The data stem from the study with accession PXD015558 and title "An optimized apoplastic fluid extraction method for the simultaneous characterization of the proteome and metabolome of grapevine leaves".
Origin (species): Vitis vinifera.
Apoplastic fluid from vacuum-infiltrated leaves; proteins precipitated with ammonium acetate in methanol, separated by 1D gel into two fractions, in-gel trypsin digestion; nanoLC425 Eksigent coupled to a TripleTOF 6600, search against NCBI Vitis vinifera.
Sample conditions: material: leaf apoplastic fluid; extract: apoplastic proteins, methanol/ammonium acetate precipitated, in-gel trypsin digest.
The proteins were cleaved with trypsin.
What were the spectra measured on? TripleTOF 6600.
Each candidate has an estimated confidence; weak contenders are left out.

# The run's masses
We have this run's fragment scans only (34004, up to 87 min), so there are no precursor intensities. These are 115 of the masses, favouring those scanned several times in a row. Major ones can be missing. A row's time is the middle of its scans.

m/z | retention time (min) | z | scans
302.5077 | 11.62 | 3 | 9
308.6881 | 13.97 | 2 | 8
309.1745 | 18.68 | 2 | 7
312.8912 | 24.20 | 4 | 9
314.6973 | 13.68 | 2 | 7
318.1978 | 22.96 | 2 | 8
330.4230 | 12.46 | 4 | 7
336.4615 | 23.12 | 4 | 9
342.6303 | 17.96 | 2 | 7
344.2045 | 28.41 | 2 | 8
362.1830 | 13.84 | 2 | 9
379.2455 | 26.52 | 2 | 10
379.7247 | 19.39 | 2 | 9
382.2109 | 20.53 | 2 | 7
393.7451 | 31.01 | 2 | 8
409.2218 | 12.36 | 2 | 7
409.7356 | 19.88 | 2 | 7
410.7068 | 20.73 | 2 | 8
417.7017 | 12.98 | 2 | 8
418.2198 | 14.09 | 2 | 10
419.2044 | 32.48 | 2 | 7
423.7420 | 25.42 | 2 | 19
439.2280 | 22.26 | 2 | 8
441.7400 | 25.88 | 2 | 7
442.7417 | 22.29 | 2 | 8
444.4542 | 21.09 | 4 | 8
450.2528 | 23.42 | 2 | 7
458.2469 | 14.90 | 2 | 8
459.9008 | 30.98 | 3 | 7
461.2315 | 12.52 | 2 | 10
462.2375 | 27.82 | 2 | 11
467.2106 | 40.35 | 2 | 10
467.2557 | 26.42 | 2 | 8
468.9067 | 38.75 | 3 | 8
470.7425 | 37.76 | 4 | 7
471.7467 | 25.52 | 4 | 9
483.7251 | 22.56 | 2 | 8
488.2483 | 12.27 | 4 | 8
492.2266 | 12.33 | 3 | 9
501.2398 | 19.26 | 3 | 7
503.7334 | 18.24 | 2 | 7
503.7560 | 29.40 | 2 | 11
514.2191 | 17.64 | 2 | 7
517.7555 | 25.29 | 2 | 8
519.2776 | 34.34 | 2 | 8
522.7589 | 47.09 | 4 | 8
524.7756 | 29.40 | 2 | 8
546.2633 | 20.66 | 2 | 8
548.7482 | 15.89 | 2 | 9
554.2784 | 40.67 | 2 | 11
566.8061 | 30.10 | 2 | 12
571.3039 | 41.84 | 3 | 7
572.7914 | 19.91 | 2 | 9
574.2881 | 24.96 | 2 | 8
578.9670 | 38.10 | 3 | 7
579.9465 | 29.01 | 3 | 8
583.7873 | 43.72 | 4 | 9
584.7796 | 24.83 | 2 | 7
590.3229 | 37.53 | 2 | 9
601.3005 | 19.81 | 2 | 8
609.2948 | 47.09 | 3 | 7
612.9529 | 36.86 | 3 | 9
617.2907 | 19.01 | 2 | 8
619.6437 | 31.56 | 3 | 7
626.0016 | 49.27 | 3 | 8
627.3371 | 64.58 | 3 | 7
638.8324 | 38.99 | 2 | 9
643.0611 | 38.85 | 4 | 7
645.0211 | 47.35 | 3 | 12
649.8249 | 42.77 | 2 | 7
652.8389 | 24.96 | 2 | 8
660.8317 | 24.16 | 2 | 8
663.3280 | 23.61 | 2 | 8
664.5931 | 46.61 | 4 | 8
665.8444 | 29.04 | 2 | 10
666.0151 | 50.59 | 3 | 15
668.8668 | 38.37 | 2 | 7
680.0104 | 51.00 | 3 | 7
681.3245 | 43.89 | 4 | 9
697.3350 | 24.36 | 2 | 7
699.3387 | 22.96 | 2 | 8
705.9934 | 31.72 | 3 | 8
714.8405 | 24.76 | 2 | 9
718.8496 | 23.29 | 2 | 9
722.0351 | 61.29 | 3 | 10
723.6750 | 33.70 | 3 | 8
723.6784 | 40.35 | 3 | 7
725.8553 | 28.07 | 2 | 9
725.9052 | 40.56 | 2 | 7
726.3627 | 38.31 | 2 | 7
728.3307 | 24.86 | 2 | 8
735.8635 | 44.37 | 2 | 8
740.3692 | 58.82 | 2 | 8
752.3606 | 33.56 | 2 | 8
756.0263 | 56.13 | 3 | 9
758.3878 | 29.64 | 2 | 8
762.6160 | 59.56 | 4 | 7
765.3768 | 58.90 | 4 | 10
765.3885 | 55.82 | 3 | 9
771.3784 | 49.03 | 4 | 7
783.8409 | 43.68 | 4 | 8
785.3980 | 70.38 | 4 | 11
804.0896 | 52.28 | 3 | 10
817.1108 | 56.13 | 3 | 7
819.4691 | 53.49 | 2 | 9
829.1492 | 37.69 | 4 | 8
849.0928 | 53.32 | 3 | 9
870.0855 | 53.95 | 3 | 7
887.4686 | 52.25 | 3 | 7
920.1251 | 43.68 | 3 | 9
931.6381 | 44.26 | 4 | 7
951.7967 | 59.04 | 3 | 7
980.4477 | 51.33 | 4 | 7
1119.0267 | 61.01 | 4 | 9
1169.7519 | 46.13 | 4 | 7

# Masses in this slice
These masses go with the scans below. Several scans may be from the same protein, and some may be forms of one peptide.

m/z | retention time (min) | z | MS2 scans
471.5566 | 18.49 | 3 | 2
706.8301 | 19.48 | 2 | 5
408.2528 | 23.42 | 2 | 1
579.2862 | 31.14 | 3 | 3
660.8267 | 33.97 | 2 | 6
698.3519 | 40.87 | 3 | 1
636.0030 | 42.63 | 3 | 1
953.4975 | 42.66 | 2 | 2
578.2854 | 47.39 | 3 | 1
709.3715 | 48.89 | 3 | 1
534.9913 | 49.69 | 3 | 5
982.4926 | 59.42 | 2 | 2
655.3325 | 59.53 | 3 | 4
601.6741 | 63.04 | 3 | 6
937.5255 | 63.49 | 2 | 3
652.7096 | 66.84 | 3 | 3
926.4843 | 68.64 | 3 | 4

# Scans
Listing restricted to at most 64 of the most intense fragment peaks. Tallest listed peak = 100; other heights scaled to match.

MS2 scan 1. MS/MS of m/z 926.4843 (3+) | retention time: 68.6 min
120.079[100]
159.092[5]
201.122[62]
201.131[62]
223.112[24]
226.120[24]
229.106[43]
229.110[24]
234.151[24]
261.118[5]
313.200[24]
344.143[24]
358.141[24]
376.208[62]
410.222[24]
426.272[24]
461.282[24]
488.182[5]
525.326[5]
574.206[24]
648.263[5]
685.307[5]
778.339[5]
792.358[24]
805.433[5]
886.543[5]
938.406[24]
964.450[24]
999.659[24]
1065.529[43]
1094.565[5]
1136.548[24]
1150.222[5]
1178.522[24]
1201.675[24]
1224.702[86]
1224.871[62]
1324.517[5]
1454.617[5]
Identified fragments: 120.08 (immonium F), 201.12 (a2), 226.12 (int. PQ), 229.11 (b2), 234.15 (y2), 426.27 (int. LAQL), 461.28 (y4), 886.54 (y8), 999.66 (y9), 1094.57 (y20^2), 1136.55 (b11-18), 1201.68 (y22^2), 1224.70 (y11), 1454.62 (b13)
Candidate peptides:
* DLFLTGESYAGHYVPQLAQLIVQSK [probable]
Source protein: Carboxypeptidase (VitviT2T_012029, A0ABY9CDG8)

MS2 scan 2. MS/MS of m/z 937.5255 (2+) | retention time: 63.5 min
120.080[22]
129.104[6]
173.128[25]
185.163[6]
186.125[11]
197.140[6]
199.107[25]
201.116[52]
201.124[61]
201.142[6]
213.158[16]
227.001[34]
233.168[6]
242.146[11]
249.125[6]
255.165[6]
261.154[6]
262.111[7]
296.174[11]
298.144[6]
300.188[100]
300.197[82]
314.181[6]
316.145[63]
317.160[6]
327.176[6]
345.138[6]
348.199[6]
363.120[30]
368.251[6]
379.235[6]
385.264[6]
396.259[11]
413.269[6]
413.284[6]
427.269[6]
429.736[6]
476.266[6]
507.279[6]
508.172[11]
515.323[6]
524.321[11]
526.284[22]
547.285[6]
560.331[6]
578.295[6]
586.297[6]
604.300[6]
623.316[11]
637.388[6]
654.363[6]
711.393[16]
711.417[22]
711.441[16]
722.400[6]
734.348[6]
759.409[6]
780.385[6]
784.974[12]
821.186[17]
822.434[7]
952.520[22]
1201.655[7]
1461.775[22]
Identified fragments: 120.08 (immonium F), 173.13 (a2), 185.16 (int. LV-28), 186.13 (int. GK), 201.12 (b2), 213.16 (int. LV), 242.15 (int. LQ), 261.15 (int. LF), 262.11 (int. FN), 298.14 (y3-18), 300.19 (b3), 314.18 (int. QGK), 316.15 (y3), 396.26 (int. GKPL), 413.27 (b4), 526.28 (y5), 560.33 (b5), 654.36 (y6), 711.39 (y7), 722.40 (y13-18^2), 822.43 (y8-17), 952.52 (y9), 1461.78 (y13)
Candidate peptides:
* SLVLFNTFLQGKPLPEA [secure]
Source protein: Carboxypeptidase (VitviT2T_012029, A0ABY9CDG8)

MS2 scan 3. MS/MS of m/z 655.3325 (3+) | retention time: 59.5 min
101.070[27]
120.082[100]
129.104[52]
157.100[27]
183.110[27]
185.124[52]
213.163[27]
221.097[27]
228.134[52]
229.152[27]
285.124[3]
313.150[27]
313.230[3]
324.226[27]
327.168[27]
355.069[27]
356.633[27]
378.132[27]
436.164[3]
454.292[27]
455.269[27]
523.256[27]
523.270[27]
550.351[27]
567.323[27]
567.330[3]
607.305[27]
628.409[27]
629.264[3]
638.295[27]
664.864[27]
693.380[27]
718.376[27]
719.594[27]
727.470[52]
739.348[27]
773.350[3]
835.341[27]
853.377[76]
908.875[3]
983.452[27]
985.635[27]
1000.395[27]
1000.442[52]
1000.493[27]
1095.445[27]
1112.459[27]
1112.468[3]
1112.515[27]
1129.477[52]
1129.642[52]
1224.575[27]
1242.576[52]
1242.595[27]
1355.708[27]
Identified fragments: 120.08 (immonium F), 129.10 (a2), 157.10 (b2), 228.13 (b3), 324.23 (int. PLL), 523.26 (y4), 638.30 (y5), 739.35 (y6), 835.34 (y7-18), 853.38 (y7), 983.45 (y8-17), 1000.44 (y8), 1112.47 (y9-17), 1129.48 (y9), 1224.58 (y10-18), 1242.58 (y10), 1355.71 (y11)
Candidate peptides:
* GVAIGNPLLEFNTDFNSR [secure]
Source protein: Carboxypeptidase (VitviT2T_012029, A0ABY9CDG8)

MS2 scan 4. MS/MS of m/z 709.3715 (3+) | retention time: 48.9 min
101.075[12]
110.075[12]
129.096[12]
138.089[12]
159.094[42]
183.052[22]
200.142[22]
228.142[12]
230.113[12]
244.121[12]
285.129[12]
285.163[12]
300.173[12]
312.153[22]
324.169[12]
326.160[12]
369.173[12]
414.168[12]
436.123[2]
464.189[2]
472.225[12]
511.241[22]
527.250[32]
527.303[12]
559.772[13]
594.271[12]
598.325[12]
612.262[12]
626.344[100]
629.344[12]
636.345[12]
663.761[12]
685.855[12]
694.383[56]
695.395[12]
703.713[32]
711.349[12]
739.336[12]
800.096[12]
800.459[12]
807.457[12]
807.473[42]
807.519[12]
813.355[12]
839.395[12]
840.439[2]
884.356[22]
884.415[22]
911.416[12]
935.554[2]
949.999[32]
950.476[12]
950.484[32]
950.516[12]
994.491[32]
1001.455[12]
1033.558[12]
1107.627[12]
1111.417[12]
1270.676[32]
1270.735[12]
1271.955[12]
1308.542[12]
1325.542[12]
Identified fragments: 159.09 (immonium W), 200.14 (a2), 228.14 (b2), 285.16 (b3), 324.17 (b4-18), 511.24 (b5-17), 612.26 (b6-17), 694.38 (y6), 695.40 (y6 M+1), 703.71 (p-17^3), 739.34 (b7-18), 807.47 (y7), 839.40 (b8-17), 911.42 (b17-17^2), 935.55 (y8), 950.00 (y17^2), 950.52 (y17^2 M+1), 1001.46 (b9-18), 1033.56 (y9-17), 1107.63 (y10), 1270.68 (y11)
Candidate peptides:
* QVGGWTQVYGDKLSFATIR [probable]
Source protein: Carboxypeptidase (VitviT2T_012029, A0ABY9CDG8)

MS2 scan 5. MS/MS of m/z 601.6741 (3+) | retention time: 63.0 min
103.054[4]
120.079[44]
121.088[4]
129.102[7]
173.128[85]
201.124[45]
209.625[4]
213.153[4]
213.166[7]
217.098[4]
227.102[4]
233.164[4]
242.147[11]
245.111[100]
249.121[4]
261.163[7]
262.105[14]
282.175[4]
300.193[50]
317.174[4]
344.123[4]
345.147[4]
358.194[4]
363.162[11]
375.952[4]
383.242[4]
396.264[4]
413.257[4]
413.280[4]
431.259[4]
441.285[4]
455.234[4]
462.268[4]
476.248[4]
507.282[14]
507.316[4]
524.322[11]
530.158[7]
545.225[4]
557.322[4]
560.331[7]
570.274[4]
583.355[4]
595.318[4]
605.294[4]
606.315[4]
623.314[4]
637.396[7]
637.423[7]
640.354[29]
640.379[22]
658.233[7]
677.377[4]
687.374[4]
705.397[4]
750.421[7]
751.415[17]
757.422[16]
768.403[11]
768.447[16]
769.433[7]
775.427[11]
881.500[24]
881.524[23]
Against scan 2, this peptide measures about 71.04 Da lighter. The peaks in common include scan 2's b2, b3 and b5. Shifted by that mass: scan 2's y3 to 245.11 (y2 here), y9 to 881.50 (y8 here).
Identified fragments: 120.08 (immonium F), 173.13 (a2), 201.12 (b2), 227.10 (y2-18), 242.15 (int. LQ), 245.11 (y2), 249.12 (int. TF), 282.18 (b3-18), 300.19 (b3), 345.15 (int. FNT-18), 358.19 (y3), 363.16 (int. FNT), 413.28 (b4), 455.23 (y4), 476.25 (int. LFNT), 560.33 (b5), 583.36 (y5), 623.31 (y6-17), 640.38 (y6), 687.37 (y12-17^2), 750.42 (y7-18), 751.42 (y7-17), 757.42 (b7-18), 768.40 (y7), 775.43 (b7), 881.50 (y8)
Candidate peptides:
* SLVLFNTFLQGKPLPE [secure]
Source protein: Carboxypeptidase (VitviT2T_012029, A0ABY9CDG8)

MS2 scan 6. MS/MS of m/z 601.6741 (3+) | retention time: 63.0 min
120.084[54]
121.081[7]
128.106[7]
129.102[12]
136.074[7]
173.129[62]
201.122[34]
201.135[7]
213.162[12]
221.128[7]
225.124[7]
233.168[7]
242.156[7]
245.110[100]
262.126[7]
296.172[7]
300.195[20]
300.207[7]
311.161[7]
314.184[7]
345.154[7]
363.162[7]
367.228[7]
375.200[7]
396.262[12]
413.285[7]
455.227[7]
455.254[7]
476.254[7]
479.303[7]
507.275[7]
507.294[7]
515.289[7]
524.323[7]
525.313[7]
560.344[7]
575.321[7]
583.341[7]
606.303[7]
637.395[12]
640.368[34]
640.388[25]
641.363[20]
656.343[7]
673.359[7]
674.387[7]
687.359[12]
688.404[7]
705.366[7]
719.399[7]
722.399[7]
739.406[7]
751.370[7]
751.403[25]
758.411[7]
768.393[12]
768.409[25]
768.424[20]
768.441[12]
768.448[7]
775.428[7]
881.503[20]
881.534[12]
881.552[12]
Same precursor as scan 5 and at about the same time. Recurring here: scan 5's b3, b4, b5, b7, y2, y5, y6 and y8.
Identified fragments: 173.13 (a2), 201.12 (b2), 213.16 (int. LV), 245.11 (y2), 300.20 (b3), 314.18 (int. QGK), 345.15 (int. FNT-18), 363.16 (int. FNT), 375.20 (int. LFN), 396.26 (int. GKPL), 413.29 (b4), 455.25 (y4), 476.25 (int. LFNT), 560.34 (b5), 583.34 (y5), 640.37 (y6), 641.36 (y6 M+1), 674.39 (b6), 687.36 (y12-17^2), 751.40 (y7-17), 758.41 (b7-17), 768.42 (y7), 775.43 (b7), 881.50 (y8)
Candidate peptides:
* SLVLFNTFLQGKPLPE [secure]
Source protein: Carboxypeptidase (VitviT2T_012029, A0ABY9CDG8)

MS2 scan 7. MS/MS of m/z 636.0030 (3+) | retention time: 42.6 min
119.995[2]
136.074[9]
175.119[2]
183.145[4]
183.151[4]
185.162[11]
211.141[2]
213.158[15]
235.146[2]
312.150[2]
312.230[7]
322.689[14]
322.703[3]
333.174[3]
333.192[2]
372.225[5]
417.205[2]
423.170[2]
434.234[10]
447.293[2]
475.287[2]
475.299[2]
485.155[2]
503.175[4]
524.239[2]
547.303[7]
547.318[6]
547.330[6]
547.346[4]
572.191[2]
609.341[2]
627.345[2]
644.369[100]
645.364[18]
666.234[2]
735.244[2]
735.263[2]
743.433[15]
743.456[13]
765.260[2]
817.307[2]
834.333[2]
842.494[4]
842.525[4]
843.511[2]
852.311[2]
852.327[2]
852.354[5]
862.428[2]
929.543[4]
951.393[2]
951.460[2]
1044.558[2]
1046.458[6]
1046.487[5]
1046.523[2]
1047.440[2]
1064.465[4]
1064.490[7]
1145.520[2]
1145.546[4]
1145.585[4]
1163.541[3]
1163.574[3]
Identified fragments: 136.07 (immonium Y), 175.12 (y1), 183.15 (int. PL-28), 185.16 (a2), 211.14 (int. PL), 213.16 (b2), 312.23 (b3), 322.69 (y6^2), 333.19 (y3), 372.23 (y7^2), 417.21 (y4-17), 434.23 (y4), 447.29 (a4), 475.29 (b4), 547.32 (y5), 627.35 (y6-17), 644.37 (y6), 645.36 (y6 M+1), 743.43 (y7), 842.53 (y8), 862.43 (b8), 929.54 (y9), 1044.56 (y10), 1046.49 (b10-18), 1047.44 (b10-17), 1064.49 (b10), 1145.55 (b11-18), 1163.57 (b11)
Candidate peptides:
* VLVYSGDQDSVVPLTGTR [secure]
Source protein: Carboxypeptidase (VitviT2T_012029, A0ABY9CDG8)

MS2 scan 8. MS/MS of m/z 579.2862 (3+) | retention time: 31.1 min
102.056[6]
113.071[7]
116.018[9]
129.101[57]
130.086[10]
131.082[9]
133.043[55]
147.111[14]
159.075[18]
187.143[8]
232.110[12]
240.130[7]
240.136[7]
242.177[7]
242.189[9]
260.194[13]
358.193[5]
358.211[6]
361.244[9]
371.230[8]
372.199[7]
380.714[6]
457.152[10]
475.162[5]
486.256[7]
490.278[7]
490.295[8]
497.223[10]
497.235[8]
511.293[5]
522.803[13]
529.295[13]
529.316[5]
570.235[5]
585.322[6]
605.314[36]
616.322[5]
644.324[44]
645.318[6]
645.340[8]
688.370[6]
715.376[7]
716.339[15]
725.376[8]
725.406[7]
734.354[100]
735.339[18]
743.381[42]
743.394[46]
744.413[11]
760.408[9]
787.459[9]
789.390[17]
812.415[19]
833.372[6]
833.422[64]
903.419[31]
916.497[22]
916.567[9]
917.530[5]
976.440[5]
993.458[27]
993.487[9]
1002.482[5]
Identified fragments: 102.06 (immonium E), 129.10 (y1-18), 130.09 (y1-17), 131.08 (a2), 133.04 (immonium C(cam)), 147.11 (y1), 159.08 (b2), 242.19 (y2-18), 260.19 (y2), 361.24 (y3), 371.23 (int. EKI), 372.20 (b7^2), 475.16 (int. EDET), 486.26 (int. EKID), 490.30 (y4), 497.24 (y8^2), 511.29 (b5-18), 529.30 (b5), 605.31 (y5), 616.32 (a6), 644.32 (b6), 645.32 (b6 M+1), 716.34 (y6-18), 725.38 (b7-18), 734.35 (y6), 743.39 (b7), 789.39 (y13^2), 833.42 (y7), 903.42 (b8), 976.44 (y8-17), 993.46 (y8), 1002.48 (b9)
Candidate peptides:
* GTEKIDVC[Carbamidomethyl]VEDETIK [secure]
Source protein: Carboxypeptidase (VitviT2T_012029, A0ABY9CDG8)

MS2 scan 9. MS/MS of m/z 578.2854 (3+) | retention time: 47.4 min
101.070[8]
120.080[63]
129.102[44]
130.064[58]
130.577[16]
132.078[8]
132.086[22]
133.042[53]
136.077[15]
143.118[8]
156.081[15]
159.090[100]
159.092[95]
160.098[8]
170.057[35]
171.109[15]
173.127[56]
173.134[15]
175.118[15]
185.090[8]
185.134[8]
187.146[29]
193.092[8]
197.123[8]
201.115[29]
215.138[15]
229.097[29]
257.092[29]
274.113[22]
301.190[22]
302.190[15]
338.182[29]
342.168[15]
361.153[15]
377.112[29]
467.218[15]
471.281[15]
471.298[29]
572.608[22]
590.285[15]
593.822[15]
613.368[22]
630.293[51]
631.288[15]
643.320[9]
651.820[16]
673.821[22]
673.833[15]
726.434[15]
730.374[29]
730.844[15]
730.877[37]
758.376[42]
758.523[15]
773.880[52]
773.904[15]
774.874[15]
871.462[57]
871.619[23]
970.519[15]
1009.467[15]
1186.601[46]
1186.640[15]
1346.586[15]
Identified fragments: 133.04 (immonium C(cam)), 136.08 (immonium Y), 159.09 (immonium W), 160.10 (immonium W M+1), 175.12 (y1), 274.11 (b2), 338.18 (y2), 361.15 (int. SIC[Carbamidomethyl]), 377.11 (int. C[Carbamidomethyl]SE), 467.22 (y3), 572.61 (p-17^3), 593.82 (y9^2), 630.29 (y4), 631.29 (y4 M+1), 673.82 (y10^2), 730.37 (y11^2), 730.88 (y11^2 M+1), 758.38 (y5), 773.88 (y12^2), 871.46 (y6), 970.52 (y7), 1186.60 (y9)
Candidate peptides:
* WSIC[Carbamidomethyl]SEVLKYEYR [secure]
Source protein: Carboxypeptidase (VitviT2T_012029, A0ABY9CDG8)

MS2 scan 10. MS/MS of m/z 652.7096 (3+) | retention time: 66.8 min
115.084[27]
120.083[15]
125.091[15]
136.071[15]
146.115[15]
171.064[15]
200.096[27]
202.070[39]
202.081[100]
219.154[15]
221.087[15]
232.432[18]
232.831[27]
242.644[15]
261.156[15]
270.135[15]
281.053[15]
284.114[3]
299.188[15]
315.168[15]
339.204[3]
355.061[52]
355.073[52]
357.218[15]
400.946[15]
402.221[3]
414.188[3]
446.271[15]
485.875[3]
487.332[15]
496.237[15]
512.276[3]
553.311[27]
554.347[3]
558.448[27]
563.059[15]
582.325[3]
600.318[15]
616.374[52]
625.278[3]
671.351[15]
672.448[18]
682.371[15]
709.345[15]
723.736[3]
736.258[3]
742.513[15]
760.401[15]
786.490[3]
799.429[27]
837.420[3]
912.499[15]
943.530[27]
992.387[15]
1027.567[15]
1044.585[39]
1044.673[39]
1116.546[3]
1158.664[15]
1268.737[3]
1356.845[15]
Identified fragments: 202.08 (b2), 261.16 (y2), 315.17 (b3), 357.22 (y3-17), 487.33 (y4), 582.33 (b6-18), 600.32 (b6), 671.35 (b7), 799.43 (b8), 912.50 (b9), 943.53 (y9), 1027.57 (y10-17), 1044.59 (y10), 1268.74 (y12-17)
Candidate peptides:
* SNIVSVAQLTSNALAIINK [secure]
Source protein: 21 kDa protein (21KD_0, A0A438DXD4)

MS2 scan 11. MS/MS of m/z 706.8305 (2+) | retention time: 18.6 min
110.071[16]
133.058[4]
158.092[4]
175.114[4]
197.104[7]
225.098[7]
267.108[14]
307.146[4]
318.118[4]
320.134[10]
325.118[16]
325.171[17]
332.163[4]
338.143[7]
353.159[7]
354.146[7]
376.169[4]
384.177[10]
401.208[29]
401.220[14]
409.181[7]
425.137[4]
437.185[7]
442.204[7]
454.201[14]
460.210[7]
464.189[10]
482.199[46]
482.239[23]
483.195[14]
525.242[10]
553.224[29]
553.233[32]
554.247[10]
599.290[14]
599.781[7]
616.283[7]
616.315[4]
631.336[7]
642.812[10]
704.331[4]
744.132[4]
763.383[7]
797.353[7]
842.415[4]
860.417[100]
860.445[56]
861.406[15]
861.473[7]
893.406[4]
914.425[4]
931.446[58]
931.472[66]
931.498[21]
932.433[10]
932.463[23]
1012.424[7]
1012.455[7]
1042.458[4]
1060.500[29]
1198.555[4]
Identified fragments: 110.07 (immonium H), 158.09 (y1-17), 175.11 (y1), 197.10 (int. SH-28), 225.10 (int. SH), 267.11 (int. HE), 320.13 (int. HEA-18), 332.16 (int. PFS), 338.14 (int. HEA), 353.16 (b4), 354.15 (int. SHE), 384.18 (y3-17), 401.22 (y3), 442.20 (int. SQPE), 454.20 (a5), 464.19 (b5-18), 482.20 (b5), 483.20 (b5 M+1), 525.24 (a6), 553.23 (b6), 599.29 (y10^2), 616.32 (y5), 642.81 (y11^2), 763.38 (y6), 797.35 (b8), 842.42 (y7-18), 860.42 (y7), 861.41 (y7 M+1), 914.43 (y8-17), 931.47 (y8), 932.46 (y8 M+1), 1012.46 (b10), 1042.46 (y9-18), 1060.50 (y9)
Candidate peptides:
* GASHEAPFSQPER [secure]
Source protein: Carboxypeptidase (VitviT2T_012029, A0ABY9CDG8)

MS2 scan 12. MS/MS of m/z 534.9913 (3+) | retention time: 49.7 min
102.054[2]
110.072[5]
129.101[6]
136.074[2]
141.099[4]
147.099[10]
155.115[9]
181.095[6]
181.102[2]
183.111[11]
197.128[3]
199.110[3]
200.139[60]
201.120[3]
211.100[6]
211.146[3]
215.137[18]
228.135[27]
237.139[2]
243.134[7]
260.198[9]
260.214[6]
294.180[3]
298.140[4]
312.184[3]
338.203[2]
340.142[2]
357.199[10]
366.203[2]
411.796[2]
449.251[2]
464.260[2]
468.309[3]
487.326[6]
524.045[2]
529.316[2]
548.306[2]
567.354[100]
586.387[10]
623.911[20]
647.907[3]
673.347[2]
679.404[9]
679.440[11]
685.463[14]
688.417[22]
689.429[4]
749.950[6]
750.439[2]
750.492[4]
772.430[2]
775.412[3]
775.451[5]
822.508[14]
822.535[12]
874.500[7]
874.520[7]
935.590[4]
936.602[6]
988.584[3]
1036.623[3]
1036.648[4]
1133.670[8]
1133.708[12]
Identified fragments: 102.05 (immonium E), 110.07 (immonium H), 129.10 (y1-18), 181.10 (int. PT-18), 197.13 (int. TI-18), 199.11 (int. PT), 200.14 (a2), 211.15 (int. IP), 215.14 (int. TI), 228.14 (b2), 237.14 (int. HV), 243.13 (int. LE), 260.20 (y2), 340.14 (b3-17), 449.25 (int. PTIH), 468.31 (y9^2), 487.33 (y5), 529.32 (p-17^3), 567.35 (y11^2), 586.39 (y6), 623.91 (y12^2), 679.40 (y13-18^2), 685.46 (y7), 688.42 (y13^2), 822.51 (y8), 935.59 (y9), 1036.65 (y10), 1133.71 (y11)
Candidate peptides:
* NLEIPTIHVVGAVLK [secure]
Source protein: Carboxypeptidase (VitviT2T_012029, A0ABY9CDG8)

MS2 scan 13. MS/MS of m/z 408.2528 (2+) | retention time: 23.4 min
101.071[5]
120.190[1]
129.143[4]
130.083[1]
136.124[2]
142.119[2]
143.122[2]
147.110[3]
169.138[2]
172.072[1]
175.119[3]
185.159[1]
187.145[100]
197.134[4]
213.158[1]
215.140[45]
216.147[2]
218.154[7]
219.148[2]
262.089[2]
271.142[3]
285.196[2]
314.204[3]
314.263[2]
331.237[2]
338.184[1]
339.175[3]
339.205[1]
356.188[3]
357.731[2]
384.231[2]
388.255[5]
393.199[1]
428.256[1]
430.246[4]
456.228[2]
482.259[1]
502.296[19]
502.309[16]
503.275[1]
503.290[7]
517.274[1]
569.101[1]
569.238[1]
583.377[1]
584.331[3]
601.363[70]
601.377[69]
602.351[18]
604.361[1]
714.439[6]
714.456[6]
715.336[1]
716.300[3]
Identified fragments: 130.08 (y1-17), 147.11 (y1), 172.07 (int. NG), 187.15 (a2), 197.13 (b2-18), 213.16 (int. LV), 215.14 (b2), 216.15 (b2 M+1), 218.15 (y2), 271.14 (int. VNG), 314.20 (b3), 331.24 (y3), 356.19 (int. NGLA), 357.73 (y7^2), 384.23 (int. LVNG), 388.26 (y4), 428.26 (b4), 502.30 (y5), 584.33 (y6-17), 601.36 (y6), 714.46 (y7)
Candidate peptides:
* TLVNGLAK [probable]
Source protein: Carboxypeptidase (VitviT2T_012029, A0ABY9CDG8)

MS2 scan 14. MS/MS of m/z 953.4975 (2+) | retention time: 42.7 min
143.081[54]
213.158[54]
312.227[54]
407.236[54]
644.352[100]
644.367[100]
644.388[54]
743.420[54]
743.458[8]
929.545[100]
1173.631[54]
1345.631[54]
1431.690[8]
The same neutral mass as scan 7, at another charge and at about the same time. Recurring here: that scan's b2, b3, y6 and y9.
Identified fragments: 213.16 (b2), 312.23 (b3), 644.35 (y12^2), 644.37 (y6), 743.46 (y7), 929.55 (y9), 1431.69 (y14)
Candidate peptides:
* VLVYSGDQDSVVPLTGTR [probable]
Source protein: Carboxypeptidase (VitviT2T_012029, A0ABY9CDG8)

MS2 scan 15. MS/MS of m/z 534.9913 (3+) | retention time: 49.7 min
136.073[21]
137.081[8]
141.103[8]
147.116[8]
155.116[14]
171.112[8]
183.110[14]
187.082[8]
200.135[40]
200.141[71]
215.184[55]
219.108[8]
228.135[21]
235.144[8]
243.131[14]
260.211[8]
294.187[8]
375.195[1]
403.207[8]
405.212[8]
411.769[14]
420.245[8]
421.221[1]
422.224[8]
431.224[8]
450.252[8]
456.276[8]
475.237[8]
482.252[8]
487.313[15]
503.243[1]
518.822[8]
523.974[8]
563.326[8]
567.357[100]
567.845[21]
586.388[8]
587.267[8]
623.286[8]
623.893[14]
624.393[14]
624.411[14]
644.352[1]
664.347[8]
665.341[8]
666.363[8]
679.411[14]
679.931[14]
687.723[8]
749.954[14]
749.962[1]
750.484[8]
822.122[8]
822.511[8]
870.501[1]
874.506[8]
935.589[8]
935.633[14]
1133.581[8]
The same precursor as scan 12 and at about the same time. The peaks in common include that scan's b2, y6, y8, y9 and y11^2.
Identified fragments: 147.12 (y1), 200.14 (a2), 228.14 (b2), 411.77 (y8^2), 487.31 (y5), 518.82 (y10^2), 567.36 (y11^2), 586.39 (y6), 623.89 (y12^2), 624.39 (y12^2 M+1), 679.41 (y13-18^2), 679.93 (y13-17^2), 822.51 (y8), 935.59 (y9)
Candidate peptides:
* NLEIPTIHVVGAVLK [secure]
Source protein: Carboxypeptidase (VitviT2T_012029, A0ABY9CDG8)

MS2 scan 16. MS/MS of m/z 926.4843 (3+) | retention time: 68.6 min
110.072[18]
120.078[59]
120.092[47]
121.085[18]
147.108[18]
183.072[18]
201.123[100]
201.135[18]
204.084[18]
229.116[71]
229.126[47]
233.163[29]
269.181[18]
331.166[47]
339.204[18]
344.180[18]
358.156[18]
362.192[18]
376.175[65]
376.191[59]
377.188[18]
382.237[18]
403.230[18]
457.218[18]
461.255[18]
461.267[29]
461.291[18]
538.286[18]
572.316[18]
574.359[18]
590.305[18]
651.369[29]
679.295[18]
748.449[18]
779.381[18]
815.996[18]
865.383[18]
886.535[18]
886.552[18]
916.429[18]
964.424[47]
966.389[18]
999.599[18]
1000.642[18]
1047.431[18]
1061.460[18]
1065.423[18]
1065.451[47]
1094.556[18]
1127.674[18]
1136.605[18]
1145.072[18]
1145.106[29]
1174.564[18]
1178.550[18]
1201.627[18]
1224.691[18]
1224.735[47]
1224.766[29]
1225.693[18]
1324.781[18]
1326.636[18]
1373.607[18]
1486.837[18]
The same precursor as scan 1 and at about the same time. Recurring here: scan 1's b2, y8 and y20^2.
Identified fragments: 110.07 (immonium H), 120.08 (immonium F), 147.11 (y1), 201.12 (a2), 229.12 (b2), 339.20 (int. PQL), 344.18 (y3-18), 362.19 (y3), 376.19 (b3), 377.19 (b3 M+1), 457.22 (int. GHYV), 461.27 (y4), 538.29 (int. PQLAQ), 572.32 (b5-18), 574.36 (y5), 590.31 (b5), 651.37 (int. PQLAQL), 886.54 (y8), 999.60 (y9), 1094.56 (y20^2), 1127.67 (y10), 1136.61 (y21-17^2), 1145.11 (y21^2), 1201.63 (y22^2), 1224.74 (y11), 1486.84 (y13)
Candidate peptides:
* DLFLTGESYAGHYVPQLAQLIVQSK [secure]
Source protein: Carboxypeptidase (VitviT2T_012029, A0ABY9CDG8)

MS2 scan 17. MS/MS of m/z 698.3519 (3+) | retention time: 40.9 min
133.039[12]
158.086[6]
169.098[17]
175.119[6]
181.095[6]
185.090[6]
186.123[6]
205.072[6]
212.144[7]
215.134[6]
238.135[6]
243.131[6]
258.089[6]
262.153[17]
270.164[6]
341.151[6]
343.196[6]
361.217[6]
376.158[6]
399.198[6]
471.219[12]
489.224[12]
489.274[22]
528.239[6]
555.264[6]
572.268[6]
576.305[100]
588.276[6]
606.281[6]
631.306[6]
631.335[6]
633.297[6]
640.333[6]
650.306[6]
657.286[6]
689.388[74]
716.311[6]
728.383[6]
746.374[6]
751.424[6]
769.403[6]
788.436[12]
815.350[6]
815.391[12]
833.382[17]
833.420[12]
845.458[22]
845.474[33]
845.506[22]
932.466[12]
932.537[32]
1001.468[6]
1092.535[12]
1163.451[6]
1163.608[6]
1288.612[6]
Identified fragments: 133.04 (immonium C(cam)), 158.09 (y1-17), 169.10 (int. PA), 175.12 (y1), 185.09 (int. SP), 215.13 (a2), 243.13 (b2), 262.15 (y2), 343.20 (y3-18), 361.22 (y3), 471.22 (b4-18), 489.22 (b4), 489.27 (y4), 528.24 (b5-18), 576.31 (y5), 633.30 (b6), 689.39 (y6), 728.38 (b7-18), 746.37 (b7), 769.40 (b8-64), 788.44 (y7), 815.39 (b8-18), 833.42 (b8), 845.47 (y8), 932.54 (y9), 1001.47 (b10), 1092.54 (y10), 1163.61 (y11)
Candidate peptides:
* EIVM[Oxidation]GSLSPAC[Carbamidomethyl]SGVISQVSR [secure]
Source protein: Carboxypeptidase (VitviT2T_012029, A0ABY9CDG8)

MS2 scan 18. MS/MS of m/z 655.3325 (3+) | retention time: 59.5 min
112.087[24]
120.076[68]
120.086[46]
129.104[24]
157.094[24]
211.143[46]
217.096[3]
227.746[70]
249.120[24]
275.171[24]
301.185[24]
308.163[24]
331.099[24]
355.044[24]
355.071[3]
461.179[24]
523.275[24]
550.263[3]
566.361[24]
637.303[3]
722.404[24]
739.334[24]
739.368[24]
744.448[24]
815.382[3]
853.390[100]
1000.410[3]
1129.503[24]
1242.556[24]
The same precursor as scan 3 and at about the same time. The peaks in common include that scan's b2, y6, y7, y9 and y10.
Identified fragments: 112.09 (immonium R-17), 129.10 (a2), 157.09 (b2), 523.28 (y4), 722.40 (b8), 739.33 (y6), 853.39 (y7), 1000.41 (y8), 1129.50 (y9), 1242.56 (y10)
Candidate peptides:
* GVAIGNPLLEFNTDFNSR [probable]
Source protein: Carboxypeptidase (VitviT2T_012029, A0ABY9CDG8)

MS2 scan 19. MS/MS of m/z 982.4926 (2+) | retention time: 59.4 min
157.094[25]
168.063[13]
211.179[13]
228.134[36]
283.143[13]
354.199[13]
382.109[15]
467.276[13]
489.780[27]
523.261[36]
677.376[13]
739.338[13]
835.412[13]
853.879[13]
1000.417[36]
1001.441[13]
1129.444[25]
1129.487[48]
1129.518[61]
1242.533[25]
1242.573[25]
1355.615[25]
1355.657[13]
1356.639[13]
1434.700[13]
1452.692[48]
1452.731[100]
Same neutral mass as scan 3, in a different charge state and at about the same time. The peaks in common include scan 3's b2, b3, y4, y6, y9 and y10.
Identified fragments: 157.09 (b2), 228.13 (b3), 523.26 (y4), 739.34 (y6), 1129.49 (y9), 1242.57 (y10), 1355.66 (y11), 1356.64 (y11 M+1), 1434.70 (y12-18), 1452.69 (y12)
Candidate peptides:
* GVAIGNPLLEFNTDFNSR [secure]
Source protein: Carboxypeptidase (VitviT2T_012029, A0ABY9CDG8)

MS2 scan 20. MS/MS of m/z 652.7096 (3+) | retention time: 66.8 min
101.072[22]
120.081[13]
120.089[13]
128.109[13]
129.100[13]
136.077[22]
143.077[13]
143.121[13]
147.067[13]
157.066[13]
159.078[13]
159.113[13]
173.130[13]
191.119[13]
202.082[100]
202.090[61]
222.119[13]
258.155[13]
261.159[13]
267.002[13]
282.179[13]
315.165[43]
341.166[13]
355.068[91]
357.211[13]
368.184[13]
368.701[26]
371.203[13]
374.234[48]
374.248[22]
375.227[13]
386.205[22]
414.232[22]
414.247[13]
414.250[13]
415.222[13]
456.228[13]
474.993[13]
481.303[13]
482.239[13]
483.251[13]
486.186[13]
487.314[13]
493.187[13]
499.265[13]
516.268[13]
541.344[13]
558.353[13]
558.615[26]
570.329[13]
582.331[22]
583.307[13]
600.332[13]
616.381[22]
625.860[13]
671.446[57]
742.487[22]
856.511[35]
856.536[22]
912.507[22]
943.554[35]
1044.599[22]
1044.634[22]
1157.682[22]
The same precursor as scan 10 and at about the same time. Shared peaks include scan 10's b2, b3, b6, b9, y2 and y10.
Identified fragments: 101.07 (immonium Q), 129.10 (y1-18), 202.08 (b2), 261.16 (y2), 315.17 (b3), 357.21 (y3-17), 374.23 (y3), 386.21 (int. SVAQ), 414.23 (b4), 483.25 (b5-18), 487.31 (y4), 541.34 (y5-17), 558.35 (y5), 570.33 (y11-18^2), 582.33 (b6-18), 583.31 (b6-17), 600.33 (b6), 671.45 (y6), 742.49 (y7), 856.54 (y8), 912.51 (b9), 943.55 (y9), 1044.60 (y10), 1157.68 (y11)
Candidate peptides:
* SNIVSVAQLTSNALAIINK [secure]
Source protein: 21 kDa protein (21KD_0, A0A438DXD4)

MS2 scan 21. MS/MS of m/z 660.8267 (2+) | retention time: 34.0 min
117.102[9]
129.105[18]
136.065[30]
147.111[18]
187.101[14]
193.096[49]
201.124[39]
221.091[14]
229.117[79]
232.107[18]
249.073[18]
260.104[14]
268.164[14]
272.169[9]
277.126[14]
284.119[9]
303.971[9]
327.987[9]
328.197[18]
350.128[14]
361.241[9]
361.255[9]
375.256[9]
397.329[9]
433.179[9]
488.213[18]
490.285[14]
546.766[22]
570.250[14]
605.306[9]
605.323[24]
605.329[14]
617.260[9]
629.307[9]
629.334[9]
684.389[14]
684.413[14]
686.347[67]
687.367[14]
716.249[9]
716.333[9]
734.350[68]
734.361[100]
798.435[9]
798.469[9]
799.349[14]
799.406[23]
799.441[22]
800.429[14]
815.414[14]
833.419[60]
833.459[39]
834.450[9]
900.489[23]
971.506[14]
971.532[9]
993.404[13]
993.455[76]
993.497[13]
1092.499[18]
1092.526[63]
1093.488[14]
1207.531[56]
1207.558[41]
Relative to scan 8, the neutral mass is about 415.20 Da lighter. Recurring here: scan 8's y1, y3, y4, y5, y6, y7 and y8. Moved by the same mass: that scan's b7 to 328.20 (b3 here), b8 to 488.21 (b4 here).
Identified fragments: 129.11 (y1-18), 147.11 (y1), 201.12 (a2), 229.12 (b2), 232.11 (int. VC[Carbamidomethyl]-28), 260.10 (int. VC[Carbamidomethyl]), 328.20 (b3), 361.24 (y3), 488.21 (b4), 490.29 (y4), 546.77 (y9^2), 605.31 (y5), 716.33 (b6), 734.36 (y6), 815.41 (y7-18), 833.42 (y7), 993.46 (y8), 1092.53 (y9), 1207.56 (y10)
Candidate peptides:
* IDVC[Carbamidomethyl]VEDETIK [secure]
Source protein: Carboxypeptidase (VitviT2T_012029, A0ABY9CDG8)

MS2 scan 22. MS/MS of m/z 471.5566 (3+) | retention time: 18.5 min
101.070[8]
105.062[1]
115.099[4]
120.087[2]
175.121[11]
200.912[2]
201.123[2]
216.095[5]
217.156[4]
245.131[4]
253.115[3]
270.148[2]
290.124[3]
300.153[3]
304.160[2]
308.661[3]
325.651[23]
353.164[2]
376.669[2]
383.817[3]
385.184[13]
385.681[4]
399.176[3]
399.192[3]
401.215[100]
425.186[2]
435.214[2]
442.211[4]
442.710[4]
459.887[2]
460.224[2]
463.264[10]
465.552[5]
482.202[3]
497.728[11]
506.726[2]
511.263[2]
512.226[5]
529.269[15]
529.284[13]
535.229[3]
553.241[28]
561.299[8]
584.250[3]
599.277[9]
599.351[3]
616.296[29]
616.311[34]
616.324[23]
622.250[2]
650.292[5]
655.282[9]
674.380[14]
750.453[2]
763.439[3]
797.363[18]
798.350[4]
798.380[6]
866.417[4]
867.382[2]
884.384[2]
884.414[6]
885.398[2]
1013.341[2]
The same neutral mass as scan 11, in a different charge state and at about the same time. Recurring here: scan 11's b4, b5, b6, b8, y3, y5 and y10^2.
Identified fragments: 101.07 (a2), 175.12 (y1), 216.10 (b3), 245.13 (int. PF), 300.15 (y5-17^2), 304.16 (y2), 308.66 (y5^2), 325.65 (b7^2), 353.16 (b4), 399.18 (b8^2), 401.22 (y3), 425.19 (int. ASHE), 442.71 (b9^2), 460.22 (int. PFSQ), 465.55 (p-18^3), 482.20 (b5), 497.73 (b10-18^2), 506.73 (b10^2), 511.26 (y4-18), 512.23 (y4-17), 529.27 (y4), 535.23 (b6-18), 553.24 (b6), 599.28 (y10^2), 616.31 (y5), 650.29 (b7), 797.36 (b8), 798.38 (b8 M+1), 884.38 (b9), 885.40 (b9 M+1)
Candidate peptides:
* GASHEAPFSQPER [secure]
Source protein: Carboxypeptidase (VitviT2T_012029, A0ABY9CDG8)

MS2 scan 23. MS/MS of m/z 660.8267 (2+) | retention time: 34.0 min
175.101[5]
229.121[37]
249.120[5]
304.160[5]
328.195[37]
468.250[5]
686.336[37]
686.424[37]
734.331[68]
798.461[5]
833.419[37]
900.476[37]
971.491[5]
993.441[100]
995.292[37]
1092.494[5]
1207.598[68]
Same precursor as scan 21 and at about the same time. Recurring here: that scan's b2, b3, y7 and y8.
Identified fragments: 229.12 (b2), 328.20 (b3), 734.33 (y6), 833.42 (y7), 993.44 (y8), 1092.49 (y9), 1207.60 (y10)
Candidate peptides:
* IDVC[Carbamidomethyl]VEDETIK [secure]
Source protein: Carboxypeptidase (VitviT2T_012029, A0ABY9CDG8)

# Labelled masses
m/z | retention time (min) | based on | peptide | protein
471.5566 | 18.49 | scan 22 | GASHEAPFSQPER | Carboxypeptidase (A0ABY9CDG8)
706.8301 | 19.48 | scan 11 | GASHEAPFSQPER | Carboxypeptidase (A0ABY9CDG8)
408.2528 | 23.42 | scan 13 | TLVNGLAK | Carboxypeptidase (A0ABY9CDG8)
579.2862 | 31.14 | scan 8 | GTEKIDVC[Carbamidomethyl]VEDETIK | Carboxypeptidase (A0ABY9CDG8)
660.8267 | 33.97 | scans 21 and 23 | IDVC[Carbamidomethyl]VEDETIK | Carboxypeptidase (A0ABY9CDG8)
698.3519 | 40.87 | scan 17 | EIVM[Oxidation]GSLSPAC[Carbamidomethyl]SGVISQVSR | Carboxypeptidase (A0ABY9CDG8)
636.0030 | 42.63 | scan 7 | VLVYSGDQDSVVPLTGTR | Carboxypeptidase (A0ABY9CDG8)
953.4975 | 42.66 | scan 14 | VLVYSGDQDSVVPLTGTR | Carboxypeptidase (A0ABY9CDG8)
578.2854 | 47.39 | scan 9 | WSIC[Carbamidomethyl]SEVLKYEYR | Carboxypeptidase (A0ABY9CDG8)
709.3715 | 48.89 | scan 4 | QVGGWTQVYGDKLSFATIR | Carboxypeptidase (A0ABY9CDG8)
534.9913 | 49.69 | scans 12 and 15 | NLEIPTIHVVGAVLK | Carboxypeptidase (A0ABY9CDG8)
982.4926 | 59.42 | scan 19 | GVAIGNPLLEFNTDFNSR | Carboxypeptidase (A0ABY9CDG8)
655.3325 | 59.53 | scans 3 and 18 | GVAIGNPLLEFNTDFNSR | Carboxypeptidase (A0ABY9CDG8)
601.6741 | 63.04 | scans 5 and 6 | SLVLFNTFLQGKPLPE | Carboxypeptidase (A0ABY9CDG8)
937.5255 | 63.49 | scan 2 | SLVLFNTFLQGKPLPEA | Carboxypeptidase (A0ABY9CDG8)
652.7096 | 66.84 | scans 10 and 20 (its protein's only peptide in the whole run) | SNIVSVAQLTSNALAIINK | 21 kDa protein (A0A438DXD4) (rests on one peptide)
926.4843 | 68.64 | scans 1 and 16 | DLFLTGESYAGHYVPQLAQLIVQSK | Carboxypeptidase (A0ABY9CDG8)

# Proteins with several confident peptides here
- Scans 1, 2, 3, 4, 5, 6, 7, 8, 9, 11, 12, 13, 14, 15, 16, 17, 18, 19, 21, 22 and 23: 13 peptides of Carboxypeptidase (VitviT2T_012029, A0ABY9CDG8). These scans cover residues 170-194, 201-218, 248-267, 299-313, 334-361, 366-391 and 409-457 of its 461 residues.